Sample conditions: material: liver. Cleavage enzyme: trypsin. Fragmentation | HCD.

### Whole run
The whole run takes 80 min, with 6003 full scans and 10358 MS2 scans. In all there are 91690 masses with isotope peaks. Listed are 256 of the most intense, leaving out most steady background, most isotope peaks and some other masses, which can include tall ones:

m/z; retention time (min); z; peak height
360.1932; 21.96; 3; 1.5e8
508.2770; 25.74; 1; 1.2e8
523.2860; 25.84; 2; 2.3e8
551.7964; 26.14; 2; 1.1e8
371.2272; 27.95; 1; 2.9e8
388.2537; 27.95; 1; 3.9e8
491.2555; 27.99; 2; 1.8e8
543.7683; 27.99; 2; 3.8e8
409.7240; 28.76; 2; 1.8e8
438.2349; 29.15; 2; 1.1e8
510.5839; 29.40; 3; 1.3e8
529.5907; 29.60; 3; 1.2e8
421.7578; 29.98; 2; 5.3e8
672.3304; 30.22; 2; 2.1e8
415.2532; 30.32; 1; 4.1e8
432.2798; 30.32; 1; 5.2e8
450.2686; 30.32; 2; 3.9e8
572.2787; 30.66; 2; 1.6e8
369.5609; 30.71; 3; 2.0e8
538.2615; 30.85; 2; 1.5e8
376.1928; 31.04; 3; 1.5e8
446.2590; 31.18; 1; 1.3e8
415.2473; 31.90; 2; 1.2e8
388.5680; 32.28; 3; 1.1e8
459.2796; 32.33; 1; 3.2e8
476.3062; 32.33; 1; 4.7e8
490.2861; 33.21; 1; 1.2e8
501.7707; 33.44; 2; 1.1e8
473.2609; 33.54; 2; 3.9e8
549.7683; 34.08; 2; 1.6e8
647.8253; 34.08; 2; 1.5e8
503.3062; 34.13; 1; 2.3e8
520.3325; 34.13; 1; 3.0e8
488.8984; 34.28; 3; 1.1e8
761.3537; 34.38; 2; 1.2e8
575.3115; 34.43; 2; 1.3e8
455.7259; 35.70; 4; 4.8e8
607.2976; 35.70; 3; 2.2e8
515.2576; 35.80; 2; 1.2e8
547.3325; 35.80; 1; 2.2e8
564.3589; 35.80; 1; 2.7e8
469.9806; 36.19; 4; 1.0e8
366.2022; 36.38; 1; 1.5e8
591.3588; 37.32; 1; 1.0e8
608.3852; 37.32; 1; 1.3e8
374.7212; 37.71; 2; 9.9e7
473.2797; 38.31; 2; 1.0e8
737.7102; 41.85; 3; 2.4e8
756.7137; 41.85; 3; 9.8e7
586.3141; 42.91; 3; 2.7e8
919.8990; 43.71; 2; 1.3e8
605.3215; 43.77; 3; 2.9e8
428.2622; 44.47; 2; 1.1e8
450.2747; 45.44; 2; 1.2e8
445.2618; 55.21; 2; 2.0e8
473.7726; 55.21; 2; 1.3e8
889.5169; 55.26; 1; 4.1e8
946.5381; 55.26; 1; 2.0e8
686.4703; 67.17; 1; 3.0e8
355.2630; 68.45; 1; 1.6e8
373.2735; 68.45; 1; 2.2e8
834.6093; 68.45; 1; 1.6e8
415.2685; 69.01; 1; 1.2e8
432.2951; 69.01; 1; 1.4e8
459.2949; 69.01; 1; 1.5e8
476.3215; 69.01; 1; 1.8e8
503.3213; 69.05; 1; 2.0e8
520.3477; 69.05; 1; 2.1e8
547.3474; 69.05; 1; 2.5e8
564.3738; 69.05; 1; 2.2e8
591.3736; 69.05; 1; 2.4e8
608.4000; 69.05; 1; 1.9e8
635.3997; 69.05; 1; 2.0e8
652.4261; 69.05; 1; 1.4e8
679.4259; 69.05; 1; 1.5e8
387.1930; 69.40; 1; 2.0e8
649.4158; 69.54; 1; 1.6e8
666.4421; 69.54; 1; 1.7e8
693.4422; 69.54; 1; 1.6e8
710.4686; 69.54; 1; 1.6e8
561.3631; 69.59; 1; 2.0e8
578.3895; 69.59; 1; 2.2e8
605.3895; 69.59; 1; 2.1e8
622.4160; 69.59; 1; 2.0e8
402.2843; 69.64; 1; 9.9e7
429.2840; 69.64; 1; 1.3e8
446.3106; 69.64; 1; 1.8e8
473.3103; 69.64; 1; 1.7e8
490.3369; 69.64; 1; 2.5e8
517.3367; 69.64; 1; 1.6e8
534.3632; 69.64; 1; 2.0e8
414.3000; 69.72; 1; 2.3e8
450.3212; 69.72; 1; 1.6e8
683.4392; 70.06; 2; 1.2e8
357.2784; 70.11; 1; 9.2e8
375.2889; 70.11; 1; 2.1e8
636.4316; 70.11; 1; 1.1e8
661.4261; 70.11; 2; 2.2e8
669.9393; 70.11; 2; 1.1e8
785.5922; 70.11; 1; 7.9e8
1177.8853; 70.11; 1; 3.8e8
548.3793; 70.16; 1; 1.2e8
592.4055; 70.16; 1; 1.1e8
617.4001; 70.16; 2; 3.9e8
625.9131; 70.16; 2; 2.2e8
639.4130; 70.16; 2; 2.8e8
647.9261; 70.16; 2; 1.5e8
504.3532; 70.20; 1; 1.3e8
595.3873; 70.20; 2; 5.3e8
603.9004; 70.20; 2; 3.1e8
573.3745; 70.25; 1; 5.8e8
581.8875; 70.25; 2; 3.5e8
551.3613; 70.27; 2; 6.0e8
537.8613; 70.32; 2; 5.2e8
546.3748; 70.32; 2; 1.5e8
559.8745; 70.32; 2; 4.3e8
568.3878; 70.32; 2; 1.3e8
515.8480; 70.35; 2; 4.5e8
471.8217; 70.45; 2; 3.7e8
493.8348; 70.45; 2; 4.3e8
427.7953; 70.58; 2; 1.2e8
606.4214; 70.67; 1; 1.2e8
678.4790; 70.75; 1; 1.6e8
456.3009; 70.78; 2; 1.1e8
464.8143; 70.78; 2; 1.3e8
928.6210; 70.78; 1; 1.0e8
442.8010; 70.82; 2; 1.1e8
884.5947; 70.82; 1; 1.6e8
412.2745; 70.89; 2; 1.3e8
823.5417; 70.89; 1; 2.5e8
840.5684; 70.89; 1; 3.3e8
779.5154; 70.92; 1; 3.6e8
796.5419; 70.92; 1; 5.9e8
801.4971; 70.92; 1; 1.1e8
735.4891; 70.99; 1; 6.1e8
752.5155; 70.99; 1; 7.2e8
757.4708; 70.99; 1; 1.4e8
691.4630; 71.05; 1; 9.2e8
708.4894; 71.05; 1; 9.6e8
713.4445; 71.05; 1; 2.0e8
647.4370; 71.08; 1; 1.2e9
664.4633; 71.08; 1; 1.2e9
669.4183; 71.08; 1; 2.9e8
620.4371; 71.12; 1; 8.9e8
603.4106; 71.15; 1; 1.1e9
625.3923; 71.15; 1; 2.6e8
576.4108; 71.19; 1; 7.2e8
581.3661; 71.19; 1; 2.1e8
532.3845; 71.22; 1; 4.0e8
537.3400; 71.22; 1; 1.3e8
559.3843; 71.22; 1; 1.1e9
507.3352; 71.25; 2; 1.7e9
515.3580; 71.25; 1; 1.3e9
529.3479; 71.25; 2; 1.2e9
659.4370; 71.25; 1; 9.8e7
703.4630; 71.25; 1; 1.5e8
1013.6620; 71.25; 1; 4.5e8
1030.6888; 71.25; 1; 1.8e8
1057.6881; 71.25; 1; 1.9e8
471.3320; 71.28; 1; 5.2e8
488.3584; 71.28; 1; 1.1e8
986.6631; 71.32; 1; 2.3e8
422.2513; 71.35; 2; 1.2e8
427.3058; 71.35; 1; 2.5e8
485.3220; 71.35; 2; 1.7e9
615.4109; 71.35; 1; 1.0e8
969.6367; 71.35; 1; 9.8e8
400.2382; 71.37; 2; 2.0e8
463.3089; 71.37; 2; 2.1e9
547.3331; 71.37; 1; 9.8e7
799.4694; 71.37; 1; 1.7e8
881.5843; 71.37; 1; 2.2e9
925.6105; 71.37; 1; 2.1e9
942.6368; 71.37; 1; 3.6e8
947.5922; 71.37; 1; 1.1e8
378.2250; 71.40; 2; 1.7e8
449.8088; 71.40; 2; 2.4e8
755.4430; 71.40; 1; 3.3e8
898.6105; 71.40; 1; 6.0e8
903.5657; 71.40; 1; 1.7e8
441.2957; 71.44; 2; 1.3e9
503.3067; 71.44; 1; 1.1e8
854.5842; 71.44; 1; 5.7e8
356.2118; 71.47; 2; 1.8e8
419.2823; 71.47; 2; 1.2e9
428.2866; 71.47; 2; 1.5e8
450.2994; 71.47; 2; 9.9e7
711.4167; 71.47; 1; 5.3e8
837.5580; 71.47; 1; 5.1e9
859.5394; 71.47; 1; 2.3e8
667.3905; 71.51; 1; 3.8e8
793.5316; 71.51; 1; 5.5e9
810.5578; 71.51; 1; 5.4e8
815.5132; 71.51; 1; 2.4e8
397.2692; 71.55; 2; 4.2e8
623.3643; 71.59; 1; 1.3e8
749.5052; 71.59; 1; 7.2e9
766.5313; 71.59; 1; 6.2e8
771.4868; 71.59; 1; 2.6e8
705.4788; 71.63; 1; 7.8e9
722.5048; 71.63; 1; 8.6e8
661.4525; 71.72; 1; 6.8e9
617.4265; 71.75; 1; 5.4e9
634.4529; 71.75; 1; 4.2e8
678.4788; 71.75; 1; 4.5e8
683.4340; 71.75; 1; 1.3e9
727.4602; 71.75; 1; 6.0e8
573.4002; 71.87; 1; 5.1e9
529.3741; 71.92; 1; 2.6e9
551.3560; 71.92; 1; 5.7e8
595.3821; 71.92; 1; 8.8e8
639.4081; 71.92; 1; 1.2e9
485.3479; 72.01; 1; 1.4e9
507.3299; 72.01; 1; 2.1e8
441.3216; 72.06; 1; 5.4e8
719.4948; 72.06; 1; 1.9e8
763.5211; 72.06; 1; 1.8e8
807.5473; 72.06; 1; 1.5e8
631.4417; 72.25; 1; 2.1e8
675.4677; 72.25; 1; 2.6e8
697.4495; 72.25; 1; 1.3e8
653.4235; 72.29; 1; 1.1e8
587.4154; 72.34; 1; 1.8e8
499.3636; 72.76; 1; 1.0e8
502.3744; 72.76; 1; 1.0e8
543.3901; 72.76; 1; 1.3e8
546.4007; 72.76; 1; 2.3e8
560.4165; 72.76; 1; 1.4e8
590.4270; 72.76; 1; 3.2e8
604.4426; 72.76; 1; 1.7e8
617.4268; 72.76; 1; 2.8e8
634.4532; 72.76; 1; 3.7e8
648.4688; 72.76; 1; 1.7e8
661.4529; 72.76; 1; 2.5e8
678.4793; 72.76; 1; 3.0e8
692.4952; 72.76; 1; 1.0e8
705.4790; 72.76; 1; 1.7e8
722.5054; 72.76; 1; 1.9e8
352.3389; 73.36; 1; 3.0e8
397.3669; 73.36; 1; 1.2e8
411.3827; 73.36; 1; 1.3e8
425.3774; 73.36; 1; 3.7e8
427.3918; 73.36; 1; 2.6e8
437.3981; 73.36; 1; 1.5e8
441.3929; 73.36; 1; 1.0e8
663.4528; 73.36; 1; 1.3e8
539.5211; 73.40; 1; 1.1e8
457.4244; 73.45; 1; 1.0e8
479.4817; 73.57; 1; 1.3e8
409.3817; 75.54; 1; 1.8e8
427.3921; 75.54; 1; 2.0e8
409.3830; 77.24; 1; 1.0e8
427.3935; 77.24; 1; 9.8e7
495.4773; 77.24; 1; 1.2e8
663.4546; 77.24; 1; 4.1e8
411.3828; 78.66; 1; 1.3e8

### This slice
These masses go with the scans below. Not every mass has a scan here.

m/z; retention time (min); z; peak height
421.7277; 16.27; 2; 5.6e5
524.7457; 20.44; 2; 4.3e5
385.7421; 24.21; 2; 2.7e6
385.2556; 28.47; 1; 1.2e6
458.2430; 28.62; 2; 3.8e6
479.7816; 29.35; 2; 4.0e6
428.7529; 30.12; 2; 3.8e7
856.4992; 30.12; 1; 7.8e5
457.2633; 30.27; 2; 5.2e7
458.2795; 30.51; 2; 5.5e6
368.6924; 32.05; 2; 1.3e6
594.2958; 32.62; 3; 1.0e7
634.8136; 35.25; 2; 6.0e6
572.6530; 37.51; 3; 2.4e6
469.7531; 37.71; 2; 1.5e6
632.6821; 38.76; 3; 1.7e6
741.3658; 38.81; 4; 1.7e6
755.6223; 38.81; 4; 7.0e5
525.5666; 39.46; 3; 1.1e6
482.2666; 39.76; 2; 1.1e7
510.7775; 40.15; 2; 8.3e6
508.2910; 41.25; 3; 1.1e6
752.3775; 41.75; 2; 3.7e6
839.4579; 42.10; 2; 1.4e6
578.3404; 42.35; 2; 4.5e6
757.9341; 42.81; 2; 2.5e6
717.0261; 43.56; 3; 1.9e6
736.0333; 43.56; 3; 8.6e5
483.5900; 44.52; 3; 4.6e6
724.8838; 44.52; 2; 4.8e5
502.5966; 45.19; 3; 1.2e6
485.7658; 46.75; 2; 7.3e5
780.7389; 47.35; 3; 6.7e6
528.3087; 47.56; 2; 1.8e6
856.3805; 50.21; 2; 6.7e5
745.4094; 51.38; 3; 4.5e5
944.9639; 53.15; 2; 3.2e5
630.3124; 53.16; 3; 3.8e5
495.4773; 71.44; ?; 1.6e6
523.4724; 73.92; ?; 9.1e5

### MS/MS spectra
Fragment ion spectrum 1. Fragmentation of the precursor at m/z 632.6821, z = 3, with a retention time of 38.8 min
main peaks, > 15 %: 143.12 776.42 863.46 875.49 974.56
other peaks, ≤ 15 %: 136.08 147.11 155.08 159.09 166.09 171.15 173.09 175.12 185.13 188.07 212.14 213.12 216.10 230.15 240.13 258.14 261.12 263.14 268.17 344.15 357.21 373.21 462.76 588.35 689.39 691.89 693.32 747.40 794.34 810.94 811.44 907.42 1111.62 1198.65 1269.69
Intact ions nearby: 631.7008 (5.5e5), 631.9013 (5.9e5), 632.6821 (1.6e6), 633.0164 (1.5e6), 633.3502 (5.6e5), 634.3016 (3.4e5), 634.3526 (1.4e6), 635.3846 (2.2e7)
Matches:
  [+57.0215]-LSQQIASHVVSTATQLR - fairly confident
Matched peaks:
143.12 → a1+
155.08 → TA-H2O internal
173.09 → TA internal
175.12 → y1+
185.13 → IA internal
216.10 → SQ internal
230.15 → a2+
240.13 → b2-H2O+
258.14 → b2+
344.15 → SQQ internal
588.35 → y5+
689.39 → y6+
691.89 → y13++
747.40 → y14-NH3++
776.42 → y7+
810.94 → y15-H2O++
811.44 → y15-NH3++
863.46 → y16++
875.49 → y8+
974.56 → y9+
1111.62 → y10+
1198.65 → y11+
1269.69 → y12+

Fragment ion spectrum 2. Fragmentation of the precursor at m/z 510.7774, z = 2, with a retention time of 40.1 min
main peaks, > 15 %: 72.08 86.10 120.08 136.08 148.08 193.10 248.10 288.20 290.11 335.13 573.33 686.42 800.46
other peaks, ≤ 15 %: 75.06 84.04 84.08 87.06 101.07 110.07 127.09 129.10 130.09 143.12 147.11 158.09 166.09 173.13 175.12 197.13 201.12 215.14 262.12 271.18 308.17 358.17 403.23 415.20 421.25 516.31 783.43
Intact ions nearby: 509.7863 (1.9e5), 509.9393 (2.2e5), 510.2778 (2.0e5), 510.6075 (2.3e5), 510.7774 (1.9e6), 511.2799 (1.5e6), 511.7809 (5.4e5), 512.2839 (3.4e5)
Matches:
  [+57.0215]-YNLGLDLR - fairly confident
Matched peaks:
86.10 → imm(L/I)
87.06 → imm(N)
136.08 → imm(Y)
158.09 → y1-NH3+
175.12 → y1+
193.10 → a1+
271.18 → y2-NH3+
288.20 → y2+
335.13 → b2+
403.23 → y3+
516.31 → y4+
573.33 → y5+
686.42 → y6+
783.43 → y7-NH3+
800.46 → y7+

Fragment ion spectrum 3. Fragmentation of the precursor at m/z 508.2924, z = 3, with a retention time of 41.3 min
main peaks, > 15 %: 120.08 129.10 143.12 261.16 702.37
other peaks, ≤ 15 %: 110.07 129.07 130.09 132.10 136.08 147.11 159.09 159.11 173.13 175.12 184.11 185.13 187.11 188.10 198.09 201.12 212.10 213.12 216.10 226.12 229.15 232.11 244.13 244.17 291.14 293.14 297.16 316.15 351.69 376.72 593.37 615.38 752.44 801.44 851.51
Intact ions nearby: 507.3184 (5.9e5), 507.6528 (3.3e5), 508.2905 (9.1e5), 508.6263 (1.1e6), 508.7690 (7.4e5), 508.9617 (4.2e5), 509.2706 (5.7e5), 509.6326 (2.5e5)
Matches:
  [+57.0215]-LSSLDVVHAALVNK - doubtful
  LSSLD[+57.0215]VVHAALVNK - doubtful
Matched peaks, assuming the first:
110.07 → imm(H)
129.10 → y1-H2O+
130.09 → y1-NH3+
143.12 → a1+
147.11 → y1+
244.13 → y2-NH3+
261.16 → y2+
316.15 → SLD internal
376.72 → y7++
615.38 → y6+
752.44 → y7+
851.51 → y8+

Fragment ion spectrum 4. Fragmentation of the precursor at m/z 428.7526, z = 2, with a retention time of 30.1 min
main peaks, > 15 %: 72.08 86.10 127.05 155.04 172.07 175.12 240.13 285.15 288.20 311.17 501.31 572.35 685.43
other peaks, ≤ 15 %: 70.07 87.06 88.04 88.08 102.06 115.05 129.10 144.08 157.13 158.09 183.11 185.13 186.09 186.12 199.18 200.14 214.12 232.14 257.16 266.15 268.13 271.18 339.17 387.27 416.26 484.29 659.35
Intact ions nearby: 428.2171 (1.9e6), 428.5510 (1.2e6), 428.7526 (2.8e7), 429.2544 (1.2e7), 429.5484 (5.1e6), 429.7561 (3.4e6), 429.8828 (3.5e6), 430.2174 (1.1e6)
Matches:
  GNLANVIR - confident
Matched peaks:
72.08 → imm(V)
86.10 → imm(L/I)
87.06 → imm(N)
144.08 → a2+
155.04 → b2-NH3+
157.13 → LA-CO internal
158.09 → y1-NH3+
172.07 → b2+
175.12 → y1+
185.13 → LA internal
186.09 → AN internal
186.12 → NV-CO internal
214.12 → NV internal
257.16 → a3+
268.13 → b3-NH3+
271.18 → y2-NH3+
285.15 → b3+
288.20 → y2+
339.17 → b4-NH3+
387.27 → y3+
484.29 → y4-NH3+
501.31 → y4+
572.35 → y5+
685.43 → y6+

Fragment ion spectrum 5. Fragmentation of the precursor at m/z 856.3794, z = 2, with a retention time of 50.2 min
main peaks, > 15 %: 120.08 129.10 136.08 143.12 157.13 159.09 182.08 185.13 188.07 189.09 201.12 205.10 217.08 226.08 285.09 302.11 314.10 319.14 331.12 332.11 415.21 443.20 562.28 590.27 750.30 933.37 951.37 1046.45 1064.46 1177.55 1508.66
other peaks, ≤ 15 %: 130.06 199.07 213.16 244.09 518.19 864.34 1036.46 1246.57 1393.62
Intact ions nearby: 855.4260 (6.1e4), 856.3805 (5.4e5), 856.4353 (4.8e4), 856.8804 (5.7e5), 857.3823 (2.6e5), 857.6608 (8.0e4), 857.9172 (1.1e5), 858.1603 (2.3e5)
Matches:
  TGFHFC[+57.0215]GGSLISENW - confident
Matched peaks:
120.08 → imm(F)
159.09 → imm(W)
189.09 → SE-CO internal
199.07 → SE-H2O internal
201.12 → SL internal
205.10 → y1+
217.08 → SE internal
226.08 → EN-H2O internal
244.09 → EN internal
302.11 → y2-NH3+
319.14 → y2+
331.12 → SEN internal
415.21 → a4+
443.20 → b4+
518.19 → y4-NH3+
562.28 → a5+
590.27 → b5+
750.30 → b6+
864.34 → b8+
933.37 → b9-H2O+
951.37 → b9+
1036.46 → a10+
1046.45 → b10-H2O+
1064.46 → b10+
1177.55 → b11+
1246.57 → b12-H2O+
1393.62 → b13+

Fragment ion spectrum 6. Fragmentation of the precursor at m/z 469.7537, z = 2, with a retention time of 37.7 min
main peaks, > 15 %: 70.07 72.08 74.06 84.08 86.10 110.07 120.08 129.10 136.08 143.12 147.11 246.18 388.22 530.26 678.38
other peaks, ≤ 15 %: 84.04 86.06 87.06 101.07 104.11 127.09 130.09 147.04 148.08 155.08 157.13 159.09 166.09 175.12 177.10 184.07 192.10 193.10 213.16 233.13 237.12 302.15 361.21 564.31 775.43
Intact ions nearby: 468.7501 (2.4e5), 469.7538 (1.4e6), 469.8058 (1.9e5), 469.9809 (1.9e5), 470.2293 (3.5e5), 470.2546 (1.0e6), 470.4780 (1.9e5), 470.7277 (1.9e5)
Matches:
  YPGFIDVK - confident
Matched peaks:
70.07 → imm(P)
72.08 → imm(V)
84.08 → imm(K-NH3)
86.10 → imm(L/I)
120.08 → imm(F)
127.09 → PG-CO internal
129.10 → y1-H2O+
130.09 → y1-NH3+
136.08 → imm(Y)
147.11 → y1+
155.08 → PG internal
233.13 → a2+
246.18 → y2+
302.15 → PGF internal
361.21 → y3+
388.22 → y7++
530.26 → PGFID internal
678.38 → y6+
775.43 → y7+

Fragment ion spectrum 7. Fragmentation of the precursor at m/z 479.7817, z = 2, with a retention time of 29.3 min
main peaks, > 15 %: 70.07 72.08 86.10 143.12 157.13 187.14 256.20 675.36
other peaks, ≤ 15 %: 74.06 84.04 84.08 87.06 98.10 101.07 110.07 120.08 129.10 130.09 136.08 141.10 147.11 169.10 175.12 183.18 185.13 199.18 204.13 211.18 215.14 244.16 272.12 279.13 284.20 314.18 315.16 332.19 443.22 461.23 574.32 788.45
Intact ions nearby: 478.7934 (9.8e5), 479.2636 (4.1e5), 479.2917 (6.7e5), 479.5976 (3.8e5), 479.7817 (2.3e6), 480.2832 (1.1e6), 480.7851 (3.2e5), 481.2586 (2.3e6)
Matches:
  [+57.0215]-LITLEQGK - fairly confident
Matched peaks:
74.06 → imm(T)
84.04 → imm(E-H2O)
84.08 → imm(K-NH3)
86.10 → imm(L/I)
101.07 → imm(Q)
129.10 → y1-H2O+
130.09 → y1-NH3+
143.12 → a1+
147.11 → y1+
187.14 → IT-CO internal
204.13 → y2+
215.14 → IT internal
256.20 → a2+
284.20 → b2+
314.18 → y3-H2O+
315.16 → y3-NH3+
332.19 → y3+
443.22 → y4-H2O+
461.23 → y4+
574.32 → y5+
675.36 → y6+
788.45 → y7+

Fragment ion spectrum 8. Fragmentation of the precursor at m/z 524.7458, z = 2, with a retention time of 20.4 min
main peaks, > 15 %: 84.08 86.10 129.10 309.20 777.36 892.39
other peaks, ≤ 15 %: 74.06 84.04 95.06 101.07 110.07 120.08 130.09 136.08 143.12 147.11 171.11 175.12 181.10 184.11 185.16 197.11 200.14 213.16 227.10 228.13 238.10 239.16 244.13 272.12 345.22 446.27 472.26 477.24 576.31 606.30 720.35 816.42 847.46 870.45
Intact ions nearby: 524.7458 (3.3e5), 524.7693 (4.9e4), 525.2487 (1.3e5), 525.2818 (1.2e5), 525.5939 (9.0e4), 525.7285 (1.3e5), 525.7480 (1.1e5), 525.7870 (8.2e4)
Matches:
  [+57.0215]-VDGNC[+57.0215]TGLR - fairly confident
Matched peaks:
74.06 → imm(T)
86.10 → imm(L/I)
129.10 → a1+
143.12 → GL-CO internal
171.11 → GL internal
175.12 → y1+
244.13 → a2+
272.12 → b2+
345.22 → y3+
446.27 → y4+
606.30 → y5+
720.35 → y6+
777.36 → y7+
892.39 → y8+

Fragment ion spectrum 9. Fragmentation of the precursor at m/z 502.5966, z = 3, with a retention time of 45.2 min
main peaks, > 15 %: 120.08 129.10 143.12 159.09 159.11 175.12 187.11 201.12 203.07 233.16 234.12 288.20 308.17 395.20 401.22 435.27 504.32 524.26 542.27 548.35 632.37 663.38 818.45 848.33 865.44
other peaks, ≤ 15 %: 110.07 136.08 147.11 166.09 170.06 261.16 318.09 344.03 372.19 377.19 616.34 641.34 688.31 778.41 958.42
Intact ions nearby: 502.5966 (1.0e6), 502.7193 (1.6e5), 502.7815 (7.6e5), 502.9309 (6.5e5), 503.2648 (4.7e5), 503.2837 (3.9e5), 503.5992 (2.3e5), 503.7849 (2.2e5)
Matches:
  [+57.0215]-LHSFVSDDIFLR - leaning
  LH[+57.0215]SFVSDDIFLR - doubtful
Matched peaks, assuming the first:
110.07 → imm(H)
120.08 → imm(F)
143.12 → a1+
159.11 → VS-CO internal
175.12 → y1+
187.11 → VS internal
203.07 → SD internal
233.16 → IF-CO internal
261.16 → IF internal
288.20 → y2+
308.17 → b2+
318.09 → SDD internal
377.19 → b3-H2O+
395.20 → b3+
435.27 → y3+
524.26 → b4-H2O+
542.27 → b4+
548.35 → y4+
641.34 → b5+
663.38 → y5+
778.41 → y6+
865.44 → y7+
958.42 → b8+

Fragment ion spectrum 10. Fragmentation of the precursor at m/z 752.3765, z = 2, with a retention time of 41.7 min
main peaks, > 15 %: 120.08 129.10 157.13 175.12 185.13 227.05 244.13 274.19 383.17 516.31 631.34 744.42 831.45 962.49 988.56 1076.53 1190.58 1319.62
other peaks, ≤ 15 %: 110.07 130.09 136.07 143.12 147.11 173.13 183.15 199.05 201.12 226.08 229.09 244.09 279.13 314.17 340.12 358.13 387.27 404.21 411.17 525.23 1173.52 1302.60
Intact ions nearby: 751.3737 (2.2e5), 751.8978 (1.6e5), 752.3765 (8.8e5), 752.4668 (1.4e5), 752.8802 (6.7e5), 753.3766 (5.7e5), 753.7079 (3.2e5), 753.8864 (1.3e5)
Matches:
  ALENNMSLDEIVR - confident
Matched peaks:
157.13 → a2+
173.13 → SL-CO internal
175.12 → y1+
185.13 → b2+
201.12 → SL internal
229.09 → NN internal
274.19 → y2+
314.17 → b3+
387.27 → y3+
516.31 → y4+
525.23 → b5-NH3+
631.34 → y5+
744.42 → y6+
831.45 → y7+
962.49 → y8+
1076.53 → y9+
1190.58 → y10+
1302.60 → y11-NH3+
1319.62 → y11+

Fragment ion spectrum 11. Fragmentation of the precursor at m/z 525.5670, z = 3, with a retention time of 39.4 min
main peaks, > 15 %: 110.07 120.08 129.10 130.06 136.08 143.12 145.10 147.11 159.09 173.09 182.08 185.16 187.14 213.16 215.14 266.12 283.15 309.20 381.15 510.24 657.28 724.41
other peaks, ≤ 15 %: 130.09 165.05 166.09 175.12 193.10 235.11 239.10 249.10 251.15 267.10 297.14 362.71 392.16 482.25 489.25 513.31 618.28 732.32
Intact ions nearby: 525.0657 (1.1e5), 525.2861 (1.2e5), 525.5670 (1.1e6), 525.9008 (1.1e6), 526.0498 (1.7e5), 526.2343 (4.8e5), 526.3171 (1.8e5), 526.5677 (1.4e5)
Matches:
  AGHPFM[+15.9949]WNEHLGY - confident
Matched peaks:
110.07 → imm(H)
120.08 → imm(F)
136.08 → imm(Y)
159.09 → imm(W)
182.08 → y1+
239.10 → y2+
251.15 → HL internal
266.12 → b3+
381.15 → NEH internal
392.16 → PFM[+15.9949] internal
482.25 → a5+
489.25 → y4+
510.24 → b5+
618.28 → y5+
657.28 → b6+
732.32 → y6+

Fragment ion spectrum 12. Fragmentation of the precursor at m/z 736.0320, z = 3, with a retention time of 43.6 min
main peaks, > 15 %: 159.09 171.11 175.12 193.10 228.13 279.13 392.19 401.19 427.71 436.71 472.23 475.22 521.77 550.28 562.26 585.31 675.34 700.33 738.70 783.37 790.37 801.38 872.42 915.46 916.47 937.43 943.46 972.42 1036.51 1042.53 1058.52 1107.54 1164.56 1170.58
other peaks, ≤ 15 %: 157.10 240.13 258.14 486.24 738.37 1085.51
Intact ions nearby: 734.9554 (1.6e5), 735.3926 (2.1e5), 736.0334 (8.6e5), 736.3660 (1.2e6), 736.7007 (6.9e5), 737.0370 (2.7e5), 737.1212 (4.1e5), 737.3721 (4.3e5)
Matches:
  [+57.0215]-RGTGGVDTAAVGAVFDISNADR - leaning
Matched peaks:
157.10 → GV internal
171.11 → AV internal
175.12 → y1+
228.13 → AVG internal
392.19 → b8-H2O++
401.19 → b8++
427.71 → b9-H2O++
436.71 → b9++
472.23 → b10++
475.22 → y4+
486.24 → b5+
521.77 → b11++
550.28 → b12++
562.26 → y5+
585.31 → b6+
675.34 → y6+
700.33 → b7+
783.37 → b8-H2O+
790.37 → y7+
801.38 → b8+
872.42 → b9+
915.46 → a10+
937.43 → y8+
943.46 → b10+
1036.51 → y9+
1042.53 → b11+
1107.54 → y10+
1164.56 → y11+
1170.58 → b13+

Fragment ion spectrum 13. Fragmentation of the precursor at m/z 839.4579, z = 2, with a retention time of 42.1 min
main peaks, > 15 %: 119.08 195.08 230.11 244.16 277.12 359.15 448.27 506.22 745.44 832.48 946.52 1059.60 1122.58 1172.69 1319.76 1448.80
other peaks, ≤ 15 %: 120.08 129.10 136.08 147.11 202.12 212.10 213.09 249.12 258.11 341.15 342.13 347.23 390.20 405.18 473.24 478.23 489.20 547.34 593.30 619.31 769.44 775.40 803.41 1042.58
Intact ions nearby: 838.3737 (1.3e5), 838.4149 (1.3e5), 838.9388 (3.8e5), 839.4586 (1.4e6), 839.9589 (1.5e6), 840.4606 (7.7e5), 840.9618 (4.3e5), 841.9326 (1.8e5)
Matches:
  TQEFILNSPTVTSIK - confident
Matched peaks:
120.08 → imm(F)
129.10 → y1-H2O+
147.11 → y1+
202.12 → a2+
212.10 → b2-H2O+
213.09 → b2-NH3+
230.11 → b2+
249.12 → EF-CO internal
258.11 → QE internal
277.12 → EF internal
341.15 → b3-H2O+
342.13 → b3-NH3+
347.23 → y3+
359.15 → b3+
390.20 → EFI internal
405.18 → QEF internal
448.27 → y4+
478.23 → a4+
489.20 → b4-NH3+
506.22 → b4+
547.34 → y5+
619.31 → b5+
745.44 → y7+
832.48 → y8+
946.52 → y9+
1042.58 → y10-NH3+
1059.60 → y10+
1172.69 → y11+
1319.76 → y12+
1448.80 → y13+

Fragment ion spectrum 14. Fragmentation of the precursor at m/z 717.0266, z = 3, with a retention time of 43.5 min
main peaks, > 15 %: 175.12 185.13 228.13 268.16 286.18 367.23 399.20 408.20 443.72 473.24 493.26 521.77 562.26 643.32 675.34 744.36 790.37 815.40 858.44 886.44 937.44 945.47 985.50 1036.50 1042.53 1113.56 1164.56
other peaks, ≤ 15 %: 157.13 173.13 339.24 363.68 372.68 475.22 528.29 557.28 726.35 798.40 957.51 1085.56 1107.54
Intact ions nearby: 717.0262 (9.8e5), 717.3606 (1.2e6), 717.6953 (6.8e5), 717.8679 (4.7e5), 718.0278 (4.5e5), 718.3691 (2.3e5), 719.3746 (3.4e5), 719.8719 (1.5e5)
Matches:
  RGTGGVDTAAVGAVFDISNADR - confident
Matched peaks:
175.12 → y1+
228.13 → AVG internal
363.68 → b8-H2O++
372.68 → b8++
399.20 → b9-H2O++
408.20 → b9++
443.72 → b10++
475.22 → y4+
493.26 → b11++
521.77 → b12++
528.29 → b6+
557.28 → b13++
562.26 → y5+
643.32 → b7+
675.34 → y6+
726.35 → b8-H2O+
744.36 → b8+
790.37 → y7+
815.40 → b9+
858.44 → a10+
886.44 → b10+
937.44 → y8+
957.51 → a11+
985.50 → b11+
1036.50 → y9+
1042.53 → b12+
1085.56 → a13+
1107.54 → y10+
1113.56 → b13+
1164.56 → y11+

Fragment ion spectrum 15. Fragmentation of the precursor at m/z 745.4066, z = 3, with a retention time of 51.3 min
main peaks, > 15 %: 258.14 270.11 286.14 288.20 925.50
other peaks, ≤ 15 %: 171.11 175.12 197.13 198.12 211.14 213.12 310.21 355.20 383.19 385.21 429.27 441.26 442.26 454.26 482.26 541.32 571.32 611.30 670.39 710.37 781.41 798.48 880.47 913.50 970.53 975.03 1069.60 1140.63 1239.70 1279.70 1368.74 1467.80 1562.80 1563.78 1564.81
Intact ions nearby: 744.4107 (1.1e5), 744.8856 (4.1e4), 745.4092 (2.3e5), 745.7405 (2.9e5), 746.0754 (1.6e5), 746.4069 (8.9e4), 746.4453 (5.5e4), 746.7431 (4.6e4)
Matches:
  [+57.0215]-DIVPGDIVEVAVGDKVPADIR - leaning
Matched peaks:
171.11 → VA internal
175.12 → y1+
197.13 → VP internal
258.14 → a2+
270.11 → PGD internal
286.14 → b2+
288.20 → y2+
310.21 → IVP internal
383.19 → PGDI internal
385.21 → b3+
454.26 → a4+
482.26 → b4+
571.32 → y5+
611.30 → PGDIVE internal
670.39 → y6+
798.48 → y7+
913.50 → y8+
925.50 → y18++
970.53 → y9+
975.03 → y19++
1069.60 → y10+
1140.63 → y11+
1239.70 → y12+
1368.74 → y13+
1467.80 → y14+
1564.81 → b15+

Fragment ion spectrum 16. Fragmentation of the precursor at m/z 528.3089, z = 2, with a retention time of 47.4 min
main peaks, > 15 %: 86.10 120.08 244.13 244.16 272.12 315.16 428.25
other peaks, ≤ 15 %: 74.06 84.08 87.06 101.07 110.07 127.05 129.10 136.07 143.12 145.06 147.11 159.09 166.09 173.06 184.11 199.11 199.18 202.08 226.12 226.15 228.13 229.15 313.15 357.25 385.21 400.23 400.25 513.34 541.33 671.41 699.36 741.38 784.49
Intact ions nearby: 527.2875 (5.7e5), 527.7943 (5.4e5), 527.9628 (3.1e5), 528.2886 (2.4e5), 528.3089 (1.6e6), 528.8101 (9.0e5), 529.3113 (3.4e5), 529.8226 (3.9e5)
Matches:
  [+57.0215]-DVLSNLIPK - fairly confident
Matched peaks:
84.08 → imm(K-NH3)
86.10 → imm(L/I)
87.06 → imm(N)
129.10 → y1-H2O+
145.06 → a1+
147.11 → y1+
173.06 → b1+
202.08 → SN internal
226.15 → y2-H2O+
228.13 → NL internal
244.13 → a2+
244.16 → y2+
272.12 → b2+
315.16 → LSN internal
357.25 → y3+
385.21 → b3+
428.25 → LSNL internal
671.41 → y6+
699.36 → b6+
784.49 → y7+

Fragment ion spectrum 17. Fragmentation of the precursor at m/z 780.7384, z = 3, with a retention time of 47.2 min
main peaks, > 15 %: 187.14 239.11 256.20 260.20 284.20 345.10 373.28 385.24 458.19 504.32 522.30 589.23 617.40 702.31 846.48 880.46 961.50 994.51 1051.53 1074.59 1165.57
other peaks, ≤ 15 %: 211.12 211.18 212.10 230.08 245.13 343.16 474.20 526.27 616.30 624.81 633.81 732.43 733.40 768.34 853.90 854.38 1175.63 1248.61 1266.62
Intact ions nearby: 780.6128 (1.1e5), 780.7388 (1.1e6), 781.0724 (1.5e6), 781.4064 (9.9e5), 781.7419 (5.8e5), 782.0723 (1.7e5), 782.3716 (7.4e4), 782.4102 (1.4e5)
Matches:
  [+57.0215]-IITHPNFNGNTLDNDIMLIK - leaning
Matched peaks:
187.14 → y3++
211.12 → TH-CO internal
212.10 → PN internal
230.08 → DN internal
239.11 → TH internal
245.13 → IM internal
256.20 → a2+
260.20 → y2+
284.20 → b2+
343.16 → LDN internal
345.10 → DND internal
373.28 → y3+
385.24 → b3+
458.19 → LDND internal
474.20 → NDIM internal
504.32 → y4+
522.30 → b4+
526.27 → b9++
617.40 → y5+
624.81 → b11-H2O++
633.81 → b11++
732.43 → y6+
733.40 → b6+
846.48 → y7+
880.46 → b7+
961.50 → y8+
994.51 → b8+
1051.53 → b9+
1074.59 → y9+
1165.57 → b10+
1175.63 → y10+
1248.61 → b11-H2O+
1266.62 → b11+

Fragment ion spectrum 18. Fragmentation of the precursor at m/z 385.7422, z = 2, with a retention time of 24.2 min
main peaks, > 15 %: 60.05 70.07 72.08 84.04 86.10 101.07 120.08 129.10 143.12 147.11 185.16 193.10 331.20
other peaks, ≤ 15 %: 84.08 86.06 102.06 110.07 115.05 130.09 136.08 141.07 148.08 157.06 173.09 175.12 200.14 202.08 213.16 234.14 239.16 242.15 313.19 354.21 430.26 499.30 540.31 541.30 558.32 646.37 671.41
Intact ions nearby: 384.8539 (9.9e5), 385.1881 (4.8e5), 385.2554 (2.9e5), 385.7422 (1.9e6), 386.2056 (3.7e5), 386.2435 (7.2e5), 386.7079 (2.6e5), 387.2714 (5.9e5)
Matches:
  VIQVPSK - confident
Matched peaks:
60.05 → imm(S)
70.07 → imm(P)
72.08 → imm(V)
84.04 → imm(Q-NH3)
84.08 → imm(K-NH3)
86.10 → imm(L/I)
101.07 → imm(Q)
129.10 → y1-H2O+
130.09 → y1-NH3+
147.11 → y1+
185.16 → a2+
213.16 → b2+
234.14 → y2+
242.15 → IQ internal
313.19 → y3-H2O+
331.20 → y3+
430.26 → y4+
540.31 → y5-H2O+
541.30 → y5-NH3+
558.32 → y5+
671.41 → y6+

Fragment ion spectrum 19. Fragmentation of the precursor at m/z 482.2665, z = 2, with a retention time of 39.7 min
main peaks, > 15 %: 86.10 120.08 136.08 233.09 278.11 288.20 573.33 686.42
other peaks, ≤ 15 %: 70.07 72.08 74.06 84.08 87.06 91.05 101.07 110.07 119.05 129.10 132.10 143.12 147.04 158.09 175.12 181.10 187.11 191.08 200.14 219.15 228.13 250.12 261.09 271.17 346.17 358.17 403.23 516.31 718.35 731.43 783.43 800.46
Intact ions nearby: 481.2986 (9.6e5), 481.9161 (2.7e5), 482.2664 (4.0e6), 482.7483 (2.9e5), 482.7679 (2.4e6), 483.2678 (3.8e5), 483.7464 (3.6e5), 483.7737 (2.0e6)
Relative to scan 2, the neutral mass is about 57.02 Da lighter. Recurring here: that scan's y1+, y2+, y4+, y5+, y6+ and y7+. Moved by the same mass: scan 2's b2+ to 278.11.
Matches:
  YNLGLDLR - confident
Matched peaks:
86.10 → imm(L/I)
87.06 → imm(N)
136.08 → imm(Y)
158.09 → y1-NH3+
175.12 → y1+
200.14 → NL-CO internal
228.13 → NL internal
250.12 → a2+
261.09 → b2-NH3+
271.17 → y2-NH3+
278.11 → b2+
288.20 → y2+
516.31 → y4+
573.33 → y5+
686.42 → y6+
783.43 → y7-NH3+
800.46 → y7+

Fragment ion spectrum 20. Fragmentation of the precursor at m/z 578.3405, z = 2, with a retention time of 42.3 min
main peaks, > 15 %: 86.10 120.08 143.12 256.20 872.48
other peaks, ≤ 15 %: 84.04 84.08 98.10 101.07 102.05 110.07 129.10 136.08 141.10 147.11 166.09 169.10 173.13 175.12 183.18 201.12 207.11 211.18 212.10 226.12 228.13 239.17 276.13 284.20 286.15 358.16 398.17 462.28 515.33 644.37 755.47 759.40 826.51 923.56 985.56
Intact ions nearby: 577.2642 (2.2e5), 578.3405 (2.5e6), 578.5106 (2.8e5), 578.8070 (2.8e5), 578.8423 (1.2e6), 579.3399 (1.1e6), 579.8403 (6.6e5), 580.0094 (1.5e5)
Matches:
  [+57.0215]-IILDELVQR - fairly confident
Matched peaks:
84.04 → imm(E-H2O)
86.10 → imm(L/I)
101.07 → imm(Q)
102.05 → imm(E)
143.12 → a1+
175.12 → y1+
228.13 → VQ internal
256.20 → a2+
284.20 → b2+
286.15 → y2-NH3+
358.16 → LDE internal
515.33 → y4+
644.37 → y5+
759.40 → y6+
872.48 → y7+
985.56 → y8+

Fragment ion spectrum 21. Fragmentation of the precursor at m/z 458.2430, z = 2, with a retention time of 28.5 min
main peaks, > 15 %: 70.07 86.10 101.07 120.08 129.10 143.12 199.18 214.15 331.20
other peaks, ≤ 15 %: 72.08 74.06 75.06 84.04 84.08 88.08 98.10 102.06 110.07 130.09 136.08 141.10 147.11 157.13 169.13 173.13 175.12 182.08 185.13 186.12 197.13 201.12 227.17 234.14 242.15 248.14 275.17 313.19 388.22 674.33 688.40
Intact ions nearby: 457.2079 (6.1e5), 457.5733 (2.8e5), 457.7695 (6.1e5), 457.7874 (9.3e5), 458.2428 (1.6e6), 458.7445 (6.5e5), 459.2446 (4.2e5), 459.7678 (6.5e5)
Matches:
  [+57.0215]-ALDLDPSK - tentative
Matched peaks:
70.07 → imm(P)
84.08 → imm(K-NH3)
86.10 → imm(L/I)
101.07 → a1+
129.10 → y1-H2O+
130.09 → y1-NH3+
147.11 → y1+
214.15 → a2+
234.14 → y2+
242.15 → b2+
313.19 → y3-H2O+
331.20 → y3+
674.33 → y6+

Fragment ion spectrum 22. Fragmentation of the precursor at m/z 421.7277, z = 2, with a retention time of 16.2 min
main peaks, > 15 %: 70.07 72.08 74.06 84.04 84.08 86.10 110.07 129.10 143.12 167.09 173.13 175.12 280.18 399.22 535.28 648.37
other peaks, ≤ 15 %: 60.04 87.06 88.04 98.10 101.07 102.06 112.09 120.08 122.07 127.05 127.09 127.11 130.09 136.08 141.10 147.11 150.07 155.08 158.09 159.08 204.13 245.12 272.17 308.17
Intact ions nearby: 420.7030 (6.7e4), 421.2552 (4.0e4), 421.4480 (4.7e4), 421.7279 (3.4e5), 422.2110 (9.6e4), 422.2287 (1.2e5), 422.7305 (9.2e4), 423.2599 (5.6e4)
Matches:
  H[+57.0215]LSSVSR - tentative
  [+57.0215]-HLSSVSR - doubtful
Matched peaks, assuming the first:
60.04 → imm(S)
72.08 → imm(V)
86.10 → imm(L/I)
110.07 → imm(H)
112.09 → imm(R-NH3)
158.09 → y1-NH3+
167.09 → a1+
175.12 → y1+
245.12 → y2-NH3+
280.18 → a2+
308.17 → b2+
535.28 → y5+
648.37 → y6+

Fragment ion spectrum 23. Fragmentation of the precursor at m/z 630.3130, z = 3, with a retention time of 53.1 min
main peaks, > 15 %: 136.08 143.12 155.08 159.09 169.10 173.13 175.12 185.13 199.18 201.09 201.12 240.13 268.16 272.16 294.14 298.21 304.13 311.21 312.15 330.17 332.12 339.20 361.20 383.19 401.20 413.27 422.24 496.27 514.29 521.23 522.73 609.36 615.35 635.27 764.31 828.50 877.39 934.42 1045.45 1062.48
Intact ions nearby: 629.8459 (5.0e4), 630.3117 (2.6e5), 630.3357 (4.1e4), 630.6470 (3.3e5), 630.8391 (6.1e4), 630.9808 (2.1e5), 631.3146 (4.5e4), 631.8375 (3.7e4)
Matches:
  ESLALIAEQGLENC[+57.0215]WR - confident
Matched peaks:
159.09 → imm(W)
173.13 → SL-CO internal
175.12 → y1+
185.13 → LA internal
201.09 → AE internal
201.12 → SL internal
272.16 → SLA internal
298.21 → LAL internal
312.15 → b3-H2O+
330.17 → b3+
361.20 → y2+
383.19 → b4-H2O+
401.20 → b4+
496.27 → b5-H2O+
514.29 → b5+
521.23 → y3+
522.73 → y8-H2O++
609.36 → b6-H2O+
635.27 → y4+
764.31 → y5+
934.42 → y7+
1045.45 → y8-NH3+
1062.48 → y8+

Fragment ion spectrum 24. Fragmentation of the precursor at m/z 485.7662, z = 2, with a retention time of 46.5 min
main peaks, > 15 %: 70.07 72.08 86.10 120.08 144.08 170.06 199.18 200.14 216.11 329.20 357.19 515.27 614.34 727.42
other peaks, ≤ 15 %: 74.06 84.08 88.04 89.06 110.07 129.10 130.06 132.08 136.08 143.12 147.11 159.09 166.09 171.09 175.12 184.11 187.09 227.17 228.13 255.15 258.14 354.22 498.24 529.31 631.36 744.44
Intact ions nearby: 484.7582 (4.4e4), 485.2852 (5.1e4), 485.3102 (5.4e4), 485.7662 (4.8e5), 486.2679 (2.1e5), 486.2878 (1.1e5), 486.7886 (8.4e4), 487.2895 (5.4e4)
Matches:
  [+57.0215]-WLVPGWR - fairly confident
Matched peaks:
70.07 → imm(P)
72.08 → imm(V)
86.10 → imm(L/I)
159.09 → imm(W)
175.12 → y1+
216.11 → a1+
258.14 → y4++
329.20 → a2+
357.19 → b2+
498.24 → y4-NH3+
515.27 → y4+
614.34 → y5+
727.42 → y6+

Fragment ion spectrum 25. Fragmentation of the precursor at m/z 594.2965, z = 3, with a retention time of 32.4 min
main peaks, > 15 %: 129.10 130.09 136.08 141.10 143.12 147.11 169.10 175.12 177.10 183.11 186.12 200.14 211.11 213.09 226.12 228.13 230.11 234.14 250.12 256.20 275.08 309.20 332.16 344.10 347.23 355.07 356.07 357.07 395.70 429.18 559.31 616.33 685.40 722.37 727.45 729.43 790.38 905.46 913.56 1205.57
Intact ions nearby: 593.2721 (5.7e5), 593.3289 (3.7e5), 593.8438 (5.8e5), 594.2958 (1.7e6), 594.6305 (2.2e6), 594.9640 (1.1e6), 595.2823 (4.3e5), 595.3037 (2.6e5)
Matches:
  LNYK[+57.0215]PQEEYPDLSK - tentative
  [+57.0215]-LNYKPQEEYPDLSK - doubtful
  LNYKPQEE[+57.0215]YPDLSK - doubtful
  LNYKPQE[+57.0215]EYPDLSK - doubtful
Matched peaks, assuming the first:
129.10 → y1-H2O+
130.09 → y1-NH3+
136.08 → imm(Y)
147.11 → y1+
200.14 → a2+
211.11 → b2-NH3+
228.13 → b2+
234.14 → y2+
347.23 → y3+
559.31 → y5+
722.37 → y6+
1205.57 → y10+

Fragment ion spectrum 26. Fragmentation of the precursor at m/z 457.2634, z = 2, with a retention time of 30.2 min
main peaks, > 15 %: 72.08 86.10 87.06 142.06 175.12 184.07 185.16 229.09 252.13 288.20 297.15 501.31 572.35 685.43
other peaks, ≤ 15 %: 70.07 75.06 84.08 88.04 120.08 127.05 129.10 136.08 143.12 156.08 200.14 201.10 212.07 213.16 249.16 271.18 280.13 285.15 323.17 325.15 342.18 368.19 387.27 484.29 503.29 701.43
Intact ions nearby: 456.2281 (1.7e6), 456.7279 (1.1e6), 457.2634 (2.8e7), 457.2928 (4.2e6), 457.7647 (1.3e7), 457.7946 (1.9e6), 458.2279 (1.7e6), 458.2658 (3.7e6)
Against scan 4, the neutral mass is about 57.02 Da heavier. Shared peaks include that scan's y1+, y2+, y3+, y4+, y5+ and y6+. Moved by the same mass: that scan's b2+ to 229.09, b3+ to 342.18.
Matches:
  [+57.0215]-GNLANVIR - leaning
Matched peaks:
72.08 → imm(V)
86.10 → imm(L/I)
87.06 → a1+
175.12 → y1+
185.16 → VI-CO internal
201.10 → a2+
212.07 → b2-NH3+
213.16 → VI internal
229.09 → b2+
271.18 → y2-NH3+
285.15 → ANV internal
288.20 → y2+
325.15 → b3-NH3+
342.18 → b3+
387.27 → y3+
484.29 → y4-NH3+
501.31 → y4+
572.35 → y5+
685.43 → y6+

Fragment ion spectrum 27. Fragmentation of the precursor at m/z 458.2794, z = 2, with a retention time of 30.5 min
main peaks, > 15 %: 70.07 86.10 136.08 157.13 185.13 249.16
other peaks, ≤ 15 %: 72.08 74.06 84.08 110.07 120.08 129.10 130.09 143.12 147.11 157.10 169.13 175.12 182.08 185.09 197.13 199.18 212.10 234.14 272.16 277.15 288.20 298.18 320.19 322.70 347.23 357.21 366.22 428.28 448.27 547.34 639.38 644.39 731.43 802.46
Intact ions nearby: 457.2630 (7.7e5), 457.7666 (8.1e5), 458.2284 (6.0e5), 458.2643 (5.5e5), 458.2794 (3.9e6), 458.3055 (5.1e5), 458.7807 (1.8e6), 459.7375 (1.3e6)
Matches:
  LASPVTLSK - confident
Matched peaks:
70.07 → imm(P)
72.08 → imm(V)
74.06 → imm(T)
84.08 → imm(K-NH3)
86.10 → imm(L/I)
129.10 → y1-H2O+
130.09 → y1-NH3+
147.11 → y1+
157.10 → SP-CO internal
157.13 → a2+
169.13 → PV-CO internal
185.09 → SP internal
185.13 → b2+
197.13 → PV internal
234.14 → y2+
272.16 → b3+
298.18 → PVT internal
322.70 → y6++
347.23 → y3+
357.21 → y7-H2O++
366.22 → y7++
448.27 → y4+
547.34 → y5+
644.39 → y6+
731.43 → y7+
802.46 → y8+

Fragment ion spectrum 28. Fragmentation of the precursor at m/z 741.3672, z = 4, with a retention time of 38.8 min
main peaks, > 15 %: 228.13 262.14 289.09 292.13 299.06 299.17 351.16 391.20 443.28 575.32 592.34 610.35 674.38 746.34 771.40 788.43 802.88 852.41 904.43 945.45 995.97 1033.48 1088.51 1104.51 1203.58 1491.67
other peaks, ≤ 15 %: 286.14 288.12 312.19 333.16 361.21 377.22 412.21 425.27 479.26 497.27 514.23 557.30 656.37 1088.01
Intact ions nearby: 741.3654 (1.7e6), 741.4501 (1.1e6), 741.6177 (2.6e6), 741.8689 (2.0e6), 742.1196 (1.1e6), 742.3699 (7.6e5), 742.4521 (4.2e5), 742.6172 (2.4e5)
Matches:
  KTFPTVNPSTGEVIC[+57.0215]QVAEGNKEDVDK - confident
Matched peaks:
228.13 → QV internal
262.14 → y2+
286.14 → PST internal
288.12 → TGE internal
289.09 → C[+57.0215]Q internal
299.17 → QVA internal
361.21 → y3+
377.22 → b3+
557.30 → b5-H2O+
575.32 → b5+
656.37 → b6-H2O+
674.38 → b6+
746.34 → y13++
771.40 → b7-NH3+
788.43 → b7+
802.88 → y14++
852.41 → y15++
904.43 → y8+
945.45 → y17++
995.97 → y18++
1033.48 → y9+
1088.01 → y20++
1088.51 → y20++ 13C
1104.51 → y10+
1203.58 → y11+
1491.67 → y13+

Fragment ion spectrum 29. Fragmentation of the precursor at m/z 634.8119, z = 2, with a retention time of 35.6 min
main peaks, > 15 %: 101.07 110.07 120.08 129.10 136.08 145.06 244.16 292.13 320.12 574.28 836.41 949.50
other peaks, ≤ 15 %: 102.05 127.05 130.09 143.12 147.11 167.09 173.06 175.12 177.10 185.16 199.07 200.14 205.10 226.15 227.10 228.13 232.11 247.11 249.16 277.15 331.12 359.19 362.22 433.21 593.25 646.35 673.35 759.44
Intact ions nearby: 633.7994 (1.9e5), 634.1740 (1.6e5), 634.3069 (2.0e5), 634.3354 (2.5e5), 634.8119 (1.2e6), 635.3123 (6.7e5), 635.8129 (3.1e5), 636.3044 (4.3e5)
Matches:
  [+57.0215]-DFIYVSQDPK - fairly confident
Matched peaks:
101.07 → imm(Q)
120.08 → imm(F)
129.10 → y1-H2O+
130.09 → y1-NH3+
136.08 → imm(Y)
145.06 → a1+
147.11 → y1+
173.06 → b1+
226.15 → y2-H2O+
244.16 → y2+
249.16 → IY-CO internal
277.15 → IY internal
292.13 → a2+
320.12 → b2+
331.12 → SQD internal
359.19 → y3+
433.21 → b3+
574.28 → y5+
673.35 → y6+
836.41 → y7+
949.50 → y8+

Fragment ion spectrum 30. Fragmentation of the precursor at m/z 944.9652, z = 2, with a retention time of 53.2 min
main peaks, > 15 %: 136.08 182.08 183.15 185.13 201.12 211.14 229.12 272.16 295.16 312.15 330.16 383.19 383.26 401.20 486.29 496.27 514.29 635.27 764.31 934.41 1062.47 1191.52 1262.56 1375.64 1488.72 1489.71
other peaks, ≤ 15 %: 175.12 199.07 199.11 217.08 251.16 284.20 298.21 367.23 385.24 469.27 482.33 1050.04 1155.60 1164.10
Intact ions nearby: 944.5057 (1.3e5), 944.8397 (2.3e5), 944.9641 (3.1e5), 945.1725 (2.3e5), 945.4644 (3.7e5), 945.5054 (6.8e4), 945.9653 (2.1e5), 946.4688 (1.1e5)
Same neutral mass as scan 23, in a different charge state and at about the same time. Recurring here: that scan's b3+, b4+, b5+, y1+, y4+, y5+, y7+ and y8+.
Matches:
  ESLALIAEQGLENC[+57.0215]WR - confident
Matched peaks:
175.12 → y1+
185.13 → LA internal
199.07 → b2-H2O+
201.12 → SL internal
217.08 → b2+
272.16 → SLA internal
298.21 → LAL internal
312.15 → b3-H2O+
330.16 → b3+
383.19 → b4-H2O+
385.24 → SLAL internal
401.20 → b4+
486.29 → a5+
496.27 → b5-H2O+
514.29 → b5+
635.27 → y4+
764.31 → y5+
934.41 → y7+
1062.47 → y8+
1191.52 → y9+
1262.56 → y10+
1375.64 → y11+
1488.72 → y12+

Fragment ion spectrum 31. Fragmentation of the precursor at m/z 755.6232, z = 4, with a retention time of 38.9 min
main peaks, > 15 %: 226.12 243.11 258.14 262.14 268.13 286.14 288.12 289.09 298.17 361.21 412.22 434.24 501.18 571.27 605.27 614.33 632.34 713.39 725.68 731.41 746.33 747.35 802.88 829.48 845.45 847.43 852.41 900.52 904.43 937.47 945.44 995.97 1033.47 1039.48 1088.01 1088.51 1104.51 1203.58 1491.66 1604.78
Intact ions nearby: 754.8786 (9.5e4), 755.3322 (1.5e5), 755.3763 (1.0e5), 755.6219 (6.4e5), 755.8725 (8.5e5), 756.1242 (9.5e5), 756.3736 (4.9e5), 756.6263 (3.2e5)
Relative to scan 28, the neutral mass is about 57.02 Da heavier. Shared peaks include scan 28's y11+, y13+, y13++, y14++, y15++, y17++, y18++ and y20++. Moved by the same mass: scan 28's b3+ to 434.24, b5+ to 632.34, b6+ to 731.41, b7+ to 845.45.
Matches:
  [+57.0215]-KTFPTVNPSTGEVIC[+57.0215]QVAEGNKEDVDK - leaning
Matched peaks:
258.14 → KE internal
262.14 → y2+
268.13 → PST-H2O internal
286.14 → PST internal
288.12 → TGE internal
289.09 → C[+57.0215]Q internal
298.17 → PTV internal
361.21 → y3+
412.22 → PTVN internal
434.24 → b3+
571.27 → PSTGEV internal
605.27 → y5+
614.33 → b5-H2O+
632.34 → b5+
713.39 → b6-H2O+
725.68 → y20+++
731.41 → b6+
746.33 → y13++
802.88 → y14++
845.45 → b7+
852.41 → y15++
904.43 → y8+
945.44 → y17++
995.97 → y18++
1033.47 → y9+
1039.48 → y19++
1088.01 → y20++
1088.51 → y20++ 13C
1104.51 → y10+
1203.58 → y11+
1491.66 → y13+

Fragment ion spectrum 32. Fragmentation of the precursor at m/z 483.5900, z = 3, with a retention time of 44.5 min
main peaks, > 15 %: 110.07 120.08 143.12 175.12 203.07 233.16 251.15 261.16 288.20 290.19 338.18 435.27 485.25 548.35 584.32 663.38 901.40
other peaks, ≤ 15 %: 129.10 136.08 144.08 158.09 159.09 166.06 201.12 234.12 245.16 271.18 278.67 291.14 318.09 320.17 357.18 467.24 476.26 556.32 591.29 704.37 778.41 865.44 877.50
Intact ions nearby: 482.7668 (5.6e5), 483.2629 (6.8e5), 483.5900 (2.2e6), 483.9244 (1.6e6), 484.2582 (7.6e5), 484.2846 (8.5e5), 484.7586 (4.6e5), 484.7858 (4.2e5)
Matches:
  LHSFVSDDIFLR - confident
Matched peaks:
110.07 → imm(H)
120.08 → imm(F)
158.09 → y1-NH3+
175.12 → y1+
203.07 → SD internal
233.16 → IF-CO internal
234.12 → b4-H2O++
251.15 → b2+
261.16 → IF internal
271.18 → y2-NH3+
288.20 → y2+
318.09 → SDD internal
320.17 → b3-H2O+
338.18 → b3+
435.27 → y3+
467.24 → b4-H2O+
485.25 → b4+
548.35 → y4+
556.32 → a5+
584.32 → b5+
663.38 → y5+
778.41 → y6+
865.44 → y7+
901.40 → b8+

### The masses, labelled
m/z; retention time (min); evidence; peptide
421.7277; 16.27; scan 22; H[+57.0215]LSSVSR (only a guess)
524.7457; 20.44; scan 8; [+57.0215]-VDGNC[+57.0215]TGLR
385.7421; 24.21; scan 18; VIQVPSK
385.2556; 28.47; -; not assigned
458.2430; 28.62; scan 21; [+57.0215]-ALDLDPSK (uncertain)
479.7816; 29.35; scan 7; [+57.0215]-LITLEQGK
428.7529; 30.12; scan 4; GNLANVIR
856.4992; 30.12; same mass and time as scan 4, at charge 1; GNLANVIR
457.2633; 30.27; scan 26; [+57.0215]-GNLANVIR (uncertain)
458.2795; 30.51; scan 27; LASPVTLSK
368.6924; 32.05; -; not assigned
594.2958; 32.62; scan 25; LNYK[+57.0215]PQEEYPDLSK (only a guess)
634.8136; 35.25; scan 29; [+57.0215]-DFIYVSQDPK
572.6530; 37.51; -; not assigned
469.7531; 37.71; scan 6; YPGFIDVK
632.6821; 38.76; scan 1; [+57.0215]-LSQQIASHVVSTATQLR
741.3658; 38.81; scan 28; KTFPTVNPSTGEVIC[+57.0215]QVAEGNKEDVDK
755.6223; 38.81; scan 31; [+57.0215]-KTFPTVNPSTGEVIC[+57.0215]QVAEGNKEDVDK (uncertain)
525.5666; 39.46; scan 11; AGHPFM[+15.9949]WNEHLGY
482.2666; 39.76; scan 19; YNLGLDLR
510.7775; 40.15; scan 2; [+57.0215]-YNLGLDLR
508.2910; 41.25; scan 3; [+57.0215]-LSSLDVVHAALVNK (only a guess)
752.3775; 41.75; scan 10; ALENNMSLDEIVR
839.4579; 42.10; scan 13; TQEFILNSPTVTSIK
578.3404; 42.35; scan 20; [+57.0215]-IILDELVQR
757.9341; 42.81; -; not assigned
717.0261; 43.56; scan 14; RGTGGVDTAAVGAVFDISNADR
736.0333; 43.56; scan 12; [+57.0215]-RGTGGVDTAAVGAVFDISNADR (uncertain)
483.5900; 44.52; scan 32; LHSFVSDDIFLR
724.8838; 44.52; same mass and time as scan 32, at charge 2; LHSFVSDDIFLR
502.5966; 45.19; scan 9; [+57.0215]-LHSFVSDDIFLR (uncertain)
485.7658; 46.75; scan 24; [+57.0215]-WLVPGWR
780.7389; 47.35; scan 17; [+57.0215]-IITHPNFNGNTLDNDIMLIK (uncertain)
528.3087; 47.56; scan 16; [+57.0215]-DVLSNLIPK
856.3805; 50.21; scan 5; TGFHFC[+57.0215]GGSLISENW
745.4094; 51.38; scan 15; [+57.0215]-DIVPGDIVEVAVGDKVPADIR (uncertain)
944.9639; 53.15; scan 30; ESLALIAEQGLENC[+57.0215]WR
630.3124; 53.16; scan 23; ESLALIAEQGLENC[+57.0215]WR
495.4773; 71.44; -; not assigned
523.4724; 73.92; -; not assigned